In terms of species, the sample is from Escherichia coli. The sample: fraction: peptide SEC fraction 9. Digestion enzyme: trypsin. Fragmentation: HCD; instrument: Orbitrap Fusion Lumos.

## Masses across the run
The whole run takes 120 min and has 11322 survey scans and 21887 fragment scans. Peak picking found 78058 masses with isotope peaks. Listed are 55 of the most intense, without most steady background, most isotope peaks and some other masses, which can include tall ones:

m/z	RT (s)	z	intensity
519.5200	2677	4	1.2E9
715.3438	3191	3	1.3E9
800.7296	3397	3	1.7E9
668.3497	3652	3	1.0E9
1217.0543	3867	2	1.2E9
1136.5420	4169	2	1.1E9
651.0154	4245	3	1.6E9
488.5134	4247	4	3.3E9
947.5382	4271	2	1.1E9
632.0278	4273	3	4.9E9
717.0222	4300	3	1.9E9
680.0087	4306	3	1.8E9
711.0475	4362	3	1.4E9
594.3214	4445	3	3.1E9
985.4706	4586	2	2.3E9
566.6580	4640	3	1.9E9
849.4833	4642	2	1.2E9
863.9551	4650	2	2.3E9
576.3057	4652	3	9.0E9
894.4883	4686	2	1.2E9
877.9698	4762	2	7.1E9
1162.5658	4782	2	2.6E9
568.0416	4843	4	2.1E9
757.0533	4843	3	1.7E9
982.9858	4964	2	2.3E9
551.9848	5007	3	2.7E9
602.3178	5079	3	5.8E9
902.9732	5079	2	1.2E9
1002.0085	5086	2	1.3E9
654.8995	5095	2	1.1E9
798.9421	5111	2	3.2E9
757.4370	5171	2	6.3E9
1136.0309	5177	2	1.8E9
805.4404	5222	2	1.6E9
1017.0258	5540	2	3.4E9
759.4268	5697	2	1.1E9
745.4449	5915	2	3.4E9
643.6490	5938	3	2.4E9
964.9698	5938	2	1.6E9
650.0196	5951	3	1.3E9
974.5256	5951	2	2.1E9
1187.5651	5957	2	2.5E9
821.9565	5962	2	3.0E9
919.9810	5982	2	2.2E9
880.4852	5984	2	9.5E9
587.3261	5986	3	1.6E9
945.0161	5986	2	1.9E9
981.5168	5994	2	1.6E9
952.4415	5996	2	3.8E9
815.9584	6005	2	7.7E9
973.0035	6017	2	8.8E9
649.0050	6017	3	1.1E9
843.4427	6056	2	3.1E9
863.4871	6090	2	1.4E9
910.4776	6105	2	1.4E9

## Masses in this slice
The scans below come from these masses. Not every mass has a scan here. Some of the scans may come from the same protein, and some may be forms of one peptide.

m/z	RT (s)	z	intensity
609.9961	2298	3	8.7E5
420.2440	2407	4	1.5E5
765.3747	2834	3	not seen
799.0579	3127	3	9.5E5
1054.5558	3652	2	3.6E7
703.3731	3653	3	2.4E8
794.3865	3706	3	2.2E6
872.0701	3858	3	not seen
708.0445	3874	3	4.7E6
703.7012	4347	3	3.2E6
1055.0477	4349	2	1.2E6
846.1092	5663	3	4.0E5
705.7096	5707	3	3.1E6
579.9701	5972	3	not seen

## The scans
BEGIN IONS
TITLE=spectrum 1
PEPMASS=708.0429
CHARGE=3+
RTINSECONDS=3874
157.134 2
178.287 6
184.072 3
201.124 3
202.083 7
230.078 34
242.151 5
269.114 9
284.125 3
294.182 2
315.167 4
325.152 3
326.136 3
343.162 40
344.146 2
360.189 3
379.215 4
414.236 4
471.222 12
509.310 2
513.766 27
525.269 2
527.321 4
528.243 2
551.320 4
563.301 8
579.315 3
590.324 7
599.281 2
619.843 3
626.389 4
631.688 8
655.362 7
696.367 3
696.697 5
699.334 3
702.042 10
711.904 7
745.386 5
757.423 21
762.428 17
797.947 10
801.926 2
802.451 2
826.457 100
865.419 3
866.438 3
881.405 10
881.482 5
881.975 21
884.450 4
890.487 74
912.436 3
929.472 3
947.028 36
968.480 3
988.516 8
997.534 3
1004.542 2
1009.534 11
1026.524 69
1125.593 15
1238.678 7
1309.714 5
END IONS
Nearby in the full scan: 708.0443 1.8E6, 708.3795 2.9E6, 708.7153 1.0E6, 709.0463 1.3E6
Hits:
#1 NDLQGATLAIVPGDPDRVE[+14.0157]K, probability 0.45
#2 NDLQGATLAIVPGDPDR[+14.0157]VEK, probability 0.25
#3 NDLQGATLAIVPGDPD[+14.0157]RVEK, probability 0.20
The peaks do not settle the modification site.
Protein: Uridine phosphorylase (udp, P12758)
Peak labels for the first candidate: y6+ (757.423), y6++ (379.215), y8+ (929.472), y9+ (1026.524), y9++ (513.766), y10+ (1125.593), y10++ (563.301), y11+ (1238.678), y11++ (619.843), y12+ (1309.714), y12++ (655.362), y13++ (711.904), y14++ (762.428), y15++ (797.947), y16++ (826.457), y17++ (890.487), y18++ (947.028), y18+++ (631.688), y19++ (1004.542), b2+ (230.078), b3+ (343.162), b4+ (471.222), b5+ (528.243), b6+ (599.281), b9+ (884.450), b10+ (997.534), b19++ (988.516), y17-H2O++ (881.482), y17-NH3++ (881.975), b3-H2O+ (325.152), b3-NH3+ (326.136), b9-H2O+ (866.438), a2+ (202.083), a3+ (315.167), precursor-H2O+++ (702.042), internal LQ (242.151)

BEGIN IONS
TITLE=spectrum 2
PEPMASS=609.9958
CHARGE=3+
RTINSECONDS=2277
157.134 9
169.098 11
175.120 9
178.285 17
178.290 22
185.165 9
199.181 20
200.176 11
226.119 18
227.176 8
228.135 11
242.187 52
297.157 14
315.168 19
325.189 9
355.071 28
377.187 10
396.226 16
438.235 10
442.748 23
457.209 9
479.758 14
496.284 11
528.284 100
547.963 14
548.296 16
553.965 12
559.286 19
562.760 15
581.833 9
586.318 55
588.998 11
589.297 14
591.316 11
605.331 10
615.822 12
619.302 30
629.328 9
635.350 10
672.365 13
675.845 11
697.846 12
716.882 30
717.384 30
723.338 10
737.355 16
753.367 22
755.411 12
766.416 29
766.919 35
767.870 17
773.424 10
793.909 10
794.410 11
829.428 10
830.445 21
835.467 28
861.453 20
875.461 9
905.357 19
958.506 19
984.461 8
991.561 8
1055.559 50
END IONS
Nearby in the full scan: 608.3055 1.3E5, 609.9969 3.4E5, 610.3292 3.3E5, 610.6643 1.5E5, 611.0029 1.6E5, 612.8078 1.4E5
Hits:
#1 APQVYTIPPPKE[+14.0157]QM[+15.9949]AK, probability 0.30
#2 APQVYTIPPPK[+14.0157]EQM[+15.9949]AK, probability 0.05
The peaks do not settle the modification site.
Peak labels for the first candidate: y7+ (861.453), y8+ (958.506), y8++ (479.758), y9+ (1055.559), y9++ (528.284), y11++ (635.350), y12++ (716.882), y13++ (766.416), y14++ (830.445), y14+++ (553.965), y15+++ (586.318), b2+ (169.098), b3+ (297.157), b4+ (396.226), b5+ (559.286), b7+ (773.424), y9-CH4SO+ (991.561), y9-CH4SO++ (496.284), b7-H2O+ (755.411), internal PQV (325.189), internal PQVYT (589.297), y12++ 13C (717.384), y13++ 13C (766.919)

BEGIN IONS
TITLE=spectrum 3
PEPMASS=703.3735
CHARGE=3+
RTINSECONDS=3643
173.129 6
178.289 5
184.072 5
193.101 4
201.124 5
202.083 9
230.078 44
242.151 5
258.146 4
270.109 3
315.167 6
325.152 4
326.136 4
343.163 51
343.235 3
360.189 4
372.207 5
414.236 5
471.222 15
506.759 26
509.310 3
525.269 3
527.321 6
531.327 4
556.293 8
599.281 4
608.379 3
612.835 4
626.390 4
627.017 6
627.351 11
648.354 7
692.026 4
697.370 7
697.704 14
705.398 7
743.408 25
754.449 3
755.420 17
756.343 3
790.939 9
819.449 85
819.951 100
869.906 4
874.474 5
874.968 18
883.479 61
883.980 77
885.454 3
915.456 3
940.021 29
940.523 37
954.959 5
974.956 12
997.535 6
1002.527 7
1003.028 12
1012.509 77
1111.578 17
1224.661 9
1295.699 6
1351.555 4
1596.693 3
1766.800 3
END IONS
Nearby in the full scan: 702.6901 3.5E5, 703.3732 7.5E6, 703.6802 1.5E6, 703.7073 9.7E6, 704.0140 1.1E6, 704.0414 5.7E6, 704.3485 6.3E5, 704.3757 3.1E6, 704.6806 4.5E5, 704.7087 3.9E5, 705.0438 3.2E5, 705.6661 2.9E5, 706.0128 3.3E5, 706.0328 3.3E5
Hits:
#1 NDLQGATLAIVPGDPDRVEK, probability 0.99
Protein: Uridine phosphorylase (udp, P12758)
Peak labels: y4+ (531.327), y6+ (743.408), y6++ (372.207), y8+ (915.456), y9+ (1012.509), y9++ (506.759), y10+ (1111.578), y10++ (556.293), y11+ (1224.661), y11++ (612.835), y12+ (1295.699), y12++ (648.354), y14++ (755.420), y15++ (790.939), y16++ (819.449), y17++ (883.479), y18++ (940.021), y18+++ (627.017), b2+ (230.078), b3+ (343.163), b4+ (471.222), b6+ (599.281), b10+ (997.535), y2-H2O+ (258.146), y17-H2O++ (874.474), y17-NH3++ (874.968), b3-H2O+ (325.152), b3-NH3+ (326.136), a2+ (202.083), a3+ (315.167), precursor-H2O+++ (697.370), precursor-NH3+++ (697.704), internal LQ (242.151), internal PGD (270.109), y18+++ 13C (627.351), y16++ 13C (819.951), y17++ 13C (883.980), y18++ 13C (940.523)

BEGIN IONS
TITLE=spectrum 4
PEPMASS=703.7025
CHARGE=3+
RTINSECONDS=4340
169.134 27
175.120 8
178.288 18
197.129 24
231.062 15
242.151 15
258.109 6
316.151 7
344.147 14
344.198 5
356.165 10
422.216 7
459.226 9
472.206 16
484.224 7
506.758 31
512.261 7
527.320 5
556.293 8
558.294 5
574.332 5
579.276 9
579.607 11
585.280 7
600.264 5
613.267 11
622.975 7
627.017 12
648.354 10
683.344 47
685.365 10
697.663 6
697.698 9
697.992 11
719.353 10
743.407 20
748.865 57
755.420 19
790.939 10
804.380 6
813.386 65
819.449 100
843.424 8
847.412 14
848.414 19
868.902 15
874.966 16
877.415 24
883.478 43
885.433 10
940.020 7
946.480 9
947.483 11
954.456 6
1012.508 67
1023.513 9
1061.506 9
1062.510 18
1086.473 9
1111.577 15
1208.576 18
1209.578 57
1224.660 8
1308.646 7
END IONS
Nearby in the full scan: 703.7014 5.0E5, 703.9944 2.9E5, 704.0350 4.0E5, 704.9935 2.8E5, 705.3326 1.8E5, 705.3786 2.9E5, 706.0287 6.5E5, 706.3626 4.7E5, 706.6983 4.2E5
Against scan 3, this peptide measures about 0.99 Da heavier. Recurring here: scan 3's y11+, y12++, y14++, y15++, y16++, y17++, y18++ and y18+++. Moved by the same mass: scan 3's b2+ to 231.062, b3+ to 344.147, b4+ to 472.206, b6+ to 600.264.
Hits:
#1 N[+0.9840]DLQGATLAIVPGDPDRVEK, probability 0.98
Protein: Uridine phosphorylase (udp, P12758)
Peak labels: y6+ (743.407), y9+ (1012.508), y9++ (506.758), y10+ (1111.577), y10++ (556.293), y11+ (1224.660), y12++ (648.354), y14++ (755.420), y15++ (790.939), y16++ (819.449), y17++ (883.478), y18++ (940.020), y18+++ (627.017), b2+ (231.062), b3+ (344.147), b4+ (472.206), b6+ (600.264), b9+ (885.433), y17-NH3++ (874.966), a3+ (316.151), precursor-H2O+++ (697.698)

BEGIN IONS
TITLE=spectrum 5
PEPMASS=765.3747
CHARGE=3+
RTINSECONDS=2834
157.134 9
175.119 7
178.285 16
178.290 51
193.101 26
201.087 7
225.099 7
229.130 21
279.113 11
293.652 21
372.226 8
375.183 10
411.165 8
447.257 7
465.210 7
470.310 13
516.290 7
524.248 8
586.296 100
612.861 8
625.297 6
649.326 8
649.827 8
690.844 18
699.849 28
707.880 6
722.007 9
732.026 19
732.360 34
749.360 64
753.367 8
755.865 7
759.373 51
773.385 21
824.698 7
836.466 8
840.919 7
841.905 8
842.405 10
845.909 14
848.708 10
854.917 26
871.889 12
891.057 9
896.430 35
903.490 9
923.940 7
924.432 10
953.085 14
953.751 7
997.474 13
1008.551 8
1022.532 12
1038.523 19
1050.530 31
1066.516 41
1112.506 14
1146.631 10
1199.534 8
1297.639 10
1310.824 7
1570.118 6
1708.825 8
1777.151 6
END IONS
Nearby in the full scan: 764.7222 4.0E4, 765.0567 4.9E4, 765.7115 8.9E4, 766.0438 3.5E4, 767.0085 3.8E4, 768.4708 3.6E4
Hits:
#1 IGATTHVGVTASSDTFYPGQER, probability 0.90
Protein: Uridine phosphorylase (udp, P12758)
Peak labels: y1+ (175.119), y5+ (586.296), y5++ (293.652), y6+ (749.360), y6++ (375.183), y7+ (896.430), y8+ (997.474), y9+ (1112.506), y10+ (1199.534), b9+ (836.466), b11+ (1008.551), b14+ (1297.639), b14++ (649.326), b15++ (699.849), b16++ (773.385), b17+ (1708.825), b17++ (854.917), b15-H2O++ (690.844), b17-H2O++ (845.909), precursor-H2O+++ (759.373), b14++ 13C (649.827)

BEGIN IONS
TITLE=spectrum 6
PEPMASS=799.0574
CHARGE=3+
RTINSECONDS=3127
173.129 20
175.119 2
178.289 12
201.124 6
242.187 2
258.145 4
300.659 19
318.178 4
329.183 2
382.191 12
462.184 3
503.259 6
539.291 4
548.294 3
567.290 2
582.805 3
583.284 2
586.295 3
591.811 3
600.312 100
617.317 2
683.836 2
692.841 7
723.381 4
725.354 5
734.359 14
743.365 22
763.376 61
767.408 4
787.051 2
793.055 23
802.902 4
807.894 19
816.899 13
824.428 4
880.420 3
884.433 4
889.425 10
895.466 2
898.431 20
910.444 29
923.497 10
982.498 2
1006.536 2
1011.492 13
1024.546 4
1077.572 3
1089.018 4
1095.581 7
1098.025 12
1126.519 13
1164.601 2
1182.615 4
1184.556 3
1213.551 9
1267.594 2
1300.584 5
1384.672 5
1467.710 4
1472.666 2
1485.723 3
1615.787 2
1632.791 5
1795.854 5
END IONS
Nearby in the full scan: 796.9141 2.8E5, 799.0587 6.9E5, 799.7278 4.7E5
Against scan 5, the neutral mass is about 101.05 Da heavier. Shared peaks include scan 5's y1+. Moved by the same mass: that scan's y9+ to 1213.551 (y10+ here), y10+ to 1300.584 (y11+ here).
Hits:
#1 SIGATTHVGVTASSDTFYPGQE[+14.0157]R, probability 0.90
Protein: Uridine phosphorylase (udp, P12758)
Peak labels: y1+ (175.119), y2+ (318.178), y4+ (503.259), y5+ (600.312), y5++ (300.659), y6+ (763.376), y6++ (382.191), y7+ (910.444), y8+ (1011.492), y9+ (1126.519), y10+ (1213.551), y11+ (1300.584), y13+ (1472.666), y21++ (1098.025), b2+ (201.124), b3+ (258.145), b4+ (329.183), b8+ (767.408), b9+ (824.428), b10+ (923.497), b11+ (1024.546), b12+ (1095.581), b12++ (548.294), b13+ (1182.615), b13++ (591.811), b15+ (1384.672), b15++ (692.841), b16+ (1485.723), b16++ (743.365), b17+ (1632.791), b17++ (816.899), b18+ (1795.854), b18++ (898.431), y5-NH3+ (583.284), y21-H2O++ (1089.018), b11-H2O+ (1006.536), b12-H2O+ (1077.572), b12-H2O++ (539.291), b13-H2O+ (1164.601), b13-H2O++ (582.805), b15-H2O++ (683.836), b16-H2O+ (1467.710), b16-H2O++ (734.359), b17-H2O++ (807.894), b18-H2O++ (889.425), a2+ (173.129), precursor-H2O+++ (793.055)

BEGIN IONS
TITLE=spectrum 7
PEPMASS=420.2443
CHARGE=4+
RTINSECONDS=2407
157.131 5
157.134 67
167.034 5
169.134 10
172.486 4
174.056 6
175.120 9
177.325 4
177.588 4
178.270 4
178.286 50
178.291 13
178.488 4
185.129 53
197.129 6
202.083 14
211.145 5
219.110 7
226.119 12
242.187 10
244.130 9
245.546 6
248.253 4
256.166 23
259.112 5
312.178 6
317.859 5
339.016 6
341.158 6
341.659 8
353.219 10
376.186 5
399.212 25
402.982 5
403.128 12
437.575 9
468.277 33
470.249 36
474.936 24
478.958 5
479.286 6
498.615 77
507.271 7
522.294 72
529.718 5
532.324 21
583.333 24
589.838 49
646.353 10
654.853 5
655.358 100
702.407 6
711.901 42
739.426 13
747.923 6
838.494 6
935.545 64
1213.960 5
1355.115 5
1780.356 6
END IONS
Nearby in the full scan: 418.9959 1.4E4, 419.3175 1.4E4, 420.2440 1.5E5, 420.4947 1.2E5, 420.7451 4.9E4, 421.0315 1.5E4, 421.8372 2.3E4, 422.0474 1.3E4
Hits:
#1 IAALMDKPVK[+27.9949]LASHR, probability 0.90
Protein: Uridine phosphorylase (udp, P12758)
Peak labels: y1+ (175.120), y2+ (312.178), y3+ (399.212), y4+ (470.249), y5+ (583.333), y6+ (739.426), y7+ (838.494), y8+ (935.545), y8++ (468.277), y9++ (532.324), y10++ (589.838), y11++ (655.358), y12++ (711.901), y12+++ (474.936), y13+++ (498.615), y14+++ (522.294), b2+ (185.129), b3+ (256.166), y11-H2O++ (646.353), a2+ (157.134), internal PV-CO (169.134), internal PV (197.129), internal DK (244.130), internal PVK[+27.9949] (353.219)

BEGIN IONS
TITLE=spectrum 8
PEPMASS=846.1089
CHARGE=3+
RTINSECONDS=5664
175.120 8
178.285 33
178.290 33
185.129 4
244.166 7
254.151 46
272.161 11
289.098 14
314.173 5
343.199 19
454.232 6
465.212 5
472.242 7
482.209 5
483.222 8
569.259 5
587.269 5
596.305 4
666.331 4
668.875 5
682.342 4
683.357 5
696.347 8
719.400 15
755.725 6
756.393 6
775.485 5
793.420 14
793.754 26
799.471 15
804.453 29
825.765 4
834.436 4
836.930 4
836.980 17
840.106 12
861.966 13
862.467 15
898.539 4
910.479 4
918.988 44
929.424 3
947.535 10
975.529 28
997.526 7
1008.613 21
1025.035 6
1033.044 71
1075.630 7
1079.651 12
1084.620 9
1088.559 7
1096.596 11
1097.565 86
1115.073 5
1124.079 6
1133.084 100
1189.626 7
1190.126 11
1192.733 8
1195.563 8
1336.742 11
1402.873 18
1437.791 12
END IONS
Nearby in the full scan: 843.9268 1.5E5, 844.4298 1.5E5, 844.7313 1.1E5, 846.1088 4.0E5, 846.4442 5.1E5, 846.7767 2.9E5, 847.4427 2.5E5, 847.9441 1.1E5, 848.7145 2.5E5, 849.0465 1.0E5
Hits:
#1 GTIAEDLNDGLTGGFKGDNFLLIR, probability 0.99
Protein: Sulfite reductase [NADPH] hemoprotein beta-component (cysI, Q8X7U2)
Peak labels: y1+ (175.120), y6+ (775.485), y8+ (947.535), y9+ (1075.630), y12+ (1336.742), y12++ (668.875), y13+ (1437.791), y13++ (719.400), y15++ (804.453), y16++ (861.966), y17++ (918.988), y18++ (975.529), y19++ (1033.044), y20++ (1097.565), y21++ (1133.084), y21+++ (755.725), y22++ (1189.626), y22+++ (793.420), b3+ (272.161), b4+ (343.199), b5+ (472.242), b6+ (587.269), b9+ (929.424), y17-NH3++ (910.479), y20-H2O++ (1088.559), y21-H2O++ (1124.079), b3-H2O+ (254.151), b5-H2O+ (454.232), b6-H2O+ (569.259), b7-H2O+ (682.342), a3+ (244.166), precursor-H2O+++ (840.106), internal IA (185.129), internal IAE (314.173), y22+++ 13C (793.754), y16++ 13C (862.467), y22++ 13C (1190.126)

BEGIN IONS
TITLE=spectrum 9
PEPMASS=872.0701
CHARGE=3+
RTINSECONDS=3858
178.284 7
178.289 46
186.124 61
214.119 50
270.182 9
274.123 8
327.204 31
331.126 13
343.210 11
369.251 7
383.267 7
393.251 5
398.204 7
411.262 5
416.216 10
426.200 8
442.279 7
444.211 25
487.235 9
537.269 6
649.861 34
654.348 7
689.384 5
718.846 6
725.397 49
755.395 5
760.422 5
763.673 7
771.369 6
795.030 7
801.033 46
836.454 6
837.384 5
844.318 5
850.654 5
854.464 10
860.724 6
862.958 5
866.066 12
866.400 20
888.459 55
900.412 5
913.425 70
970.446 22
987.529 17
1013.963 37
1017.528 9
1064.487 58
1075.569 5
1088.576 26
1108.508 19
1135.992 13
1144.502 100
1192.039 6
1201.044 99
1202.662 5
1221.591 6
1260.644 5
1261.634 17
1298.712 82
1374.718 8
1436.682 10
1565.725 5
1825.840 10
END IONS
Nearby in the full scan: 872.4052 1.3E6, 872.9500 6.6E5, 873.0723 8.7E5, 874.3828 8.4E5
Hits:
#1 NVLC[+57.0215]TSNPYESQLHAEAYEW[+3.9949]AK, probability 0.85
Protein: Sulfite reductase [NADPH] hemoprotein beta-component (cysI, Q8X7U2)
Peak labels: y4+ (537.269), y6+ (771.369), y7+ (900.412), y9+ (1108.508), y10+ (1221.591), y12+ (1436.682), y12++ (718.846), y13+ (1565.725), y15+ (1825.840), y15++ (913.425), y16++ (970.446), y17++ (1013.963), y18++ (1064.487), y19++ (1144.502), y20++ (1201.044), y20+++ (801.033), b2+ (214.119), b3+ (327.204), b4+ (487.235), y19-NH3++ (1135.992), y20-H2O++ (1192.039), a2+ (186.124), precursor-H2O+++ (866.066), precursor-NH3+++ (866.400), internal LC[+57.0215] (274.123)

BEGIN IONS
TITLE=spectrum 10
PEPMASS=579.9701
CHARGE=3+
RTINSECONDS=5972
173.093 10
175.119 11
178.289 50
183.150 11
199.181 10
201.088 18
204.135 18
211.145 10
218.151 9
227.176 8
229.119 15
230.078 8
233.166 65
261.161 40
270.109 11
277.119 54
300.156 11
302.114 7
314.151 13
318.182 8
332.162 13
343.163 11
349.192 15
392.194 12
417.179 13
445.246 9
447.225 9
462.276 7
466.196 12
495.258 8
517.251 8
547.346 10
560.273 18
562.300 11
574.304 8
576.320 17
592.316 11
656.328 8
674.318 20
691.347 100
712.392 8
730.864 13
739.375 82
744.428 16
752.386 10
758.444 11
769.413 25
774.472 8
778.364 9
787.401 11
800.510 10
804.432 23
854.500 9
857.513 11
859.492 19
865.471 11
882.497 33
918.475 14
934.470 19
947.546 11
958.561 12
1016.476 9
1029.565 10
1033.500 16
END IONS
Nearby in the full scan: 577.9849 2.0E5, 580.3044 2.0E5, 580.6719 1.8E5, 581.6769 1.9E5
Hits:
#1 FLPSFIDNIDNLMAK, probability 0.99
Protein: Sulfite reductase [NADPH] hemoprotein beta-component (cysI, Q8X7U2)
Peak labels: y2+ (218.151), y3+ (349.192), y4+ (462.276), y5+ (576.320), y6+ (691.347), y7+ (804.432), y8+ (918.475), y9+ (1033.500), y9++ (517.251), y13++ (739.375), b2+ (261.161), b4+ (445.246), b5+ (592.316), b8+ (934.470), y3-NH3+ (332.162), y6-NH3+ (674.318), y7-NH3+ (787.401), y9-NH3+ (1016.476), y13-NH3++ (730.864), b5-H2O+ (574.304), a2+ (233.166), internal LP-CO (183.150), internal LP (211.145), internal ID (229.119), internal DN (230.078), internal IDN (343.163), internal PSFID (560.273)

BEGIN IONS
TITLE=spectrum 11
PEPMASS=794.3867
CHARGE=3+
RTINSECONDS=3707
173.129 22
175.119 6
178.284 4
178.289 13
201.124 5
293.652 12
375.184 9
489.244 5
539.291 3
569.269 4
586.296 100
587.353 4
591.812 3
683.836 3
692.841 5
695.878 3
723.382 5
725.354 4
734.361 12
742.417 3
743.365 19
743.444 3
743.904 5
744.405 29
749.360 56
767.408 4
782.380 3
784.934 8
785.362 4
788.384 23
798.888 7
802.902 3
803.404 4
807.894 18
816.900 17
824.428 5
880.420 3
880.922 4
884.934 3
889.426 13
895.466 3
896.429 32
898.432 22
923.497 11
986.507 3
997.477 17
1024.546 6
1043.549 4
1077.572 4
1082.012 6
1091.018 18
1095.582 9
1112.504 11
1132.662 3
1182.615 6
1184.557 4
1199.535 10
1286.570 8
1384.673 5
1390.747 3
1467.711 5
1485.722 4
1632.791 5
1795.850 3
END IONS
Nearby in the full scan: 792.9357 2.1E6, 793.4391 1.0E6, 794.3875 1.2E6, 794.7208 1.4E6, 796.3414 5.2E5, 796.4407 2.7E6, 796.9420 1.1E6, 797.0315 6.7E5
Relative to scan 6, this peptide measures about 14.01 Da lighter. The peaks in common include that scan's b15++, b16+, b16++, b17+, b17++, b18+, b18++ and y1+. Moved by the same mass, divided by the ion's charge: scan 6's y4+ to 489.244, y5+ to 586.296, y5++ to 293.652, y6+ to 749.360, y6++ to 375.184.
Hits:
#1 SIGATTHVGVTASSDTFYPGQER, probability 0.99
Protein: Uridine phosphorylase (udp, P12758)
Peak labels: y1+ (175.119), y4+ (489.244), y5+ (586.296), y5++ (293.652), y6+ (749.360), y6++ (375.184), y7+ (896.429), y8+ (997.477), y9+ (1112.504), y10+ (1199.535), y11+ (1286.570), y21++ (1091.018), b2+ (201.124), b8+ (767.408), b9+ (824.428), b10+ (923.497), b11+ (1024.546), b12+ (1095.582), b13+ (1182.615), b13++ (591.812), b15+ (1384.673), b15++ (692.841), b16+ (1485.722), b16++ (743.365), b17+ (1632.791), b17++ (816.900), b18+ (1795.850), b18++ (898.432), y5-NH3+ (569.269), y21-H2O++ (1082.012), b12-H2O+ (1077.572), b12-H2O++ (539.291), b15-H2O++ (683.836), b16-H2O+ (1467.711), b16-H2O++ (734.361), b17-H2O++ (807.894), b18-H2O++ (889.426), a2+ (173.129), precursor-H2O+++ (788.384)

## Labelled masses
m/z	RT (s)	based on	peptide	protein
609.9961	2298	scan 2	APQVYTIPPPKE[+14.0157]QM[+15.9949]AK (only a guess)	-
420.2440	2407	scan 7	IAALMDKPVK[+27.9949]LASHR	udp
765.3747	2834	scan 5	IGATTHVGVTASSDTFYPGQER	udp
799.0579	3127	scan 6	SIGATTHVGVTASSDTFYPGQE[+14.0157]R	udp
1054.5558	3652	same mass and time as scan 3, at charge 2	NDLQGATLAIVPGDPDRVEK	udp
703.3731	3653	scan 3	NDLQGATLAIVPGDPDRVEK	udp
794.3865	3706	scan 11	SIGATTHVGVTASSDTFYPGQER	udp
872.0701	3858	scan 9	NVLC[+57.0215]TSNPYESQLHAEAYEW[+3.9949]AK	cysI
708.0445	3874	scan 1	NDLQGATLAIVPGDPDRVE[+14.0157]K (site uncertain)	udp
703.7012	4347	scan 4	N[+0.9840]DLQGATLAIVPGDPDRVEK	udp
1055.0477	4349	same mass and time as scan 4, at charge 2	N[+0.9840]DLQGATLAIVPGDPDRVEK	udp
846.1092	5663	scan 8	GTIAEDLNDGLTGGFKGDNFLLIR	cysI
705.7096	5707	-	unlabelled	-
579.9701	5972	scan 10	FLPSFIDNIDNLMAK	cysI

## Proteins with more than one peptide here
- Scans 1, 3, 4, 5, 6, 7 and 11: 4 peptides of Uridine phosphorylase (udp, P12758). These scans cover residues 14-48 and 146-168 of its 253 residues.
- Scans 8, 9 and 10: 3 peptides of Sulfite reductase [NADPH] hemoprotein beta-component (cysI, Q8X7U2). These scans cover residues 30-53, 154-175 and 450-464 of its 570 residues.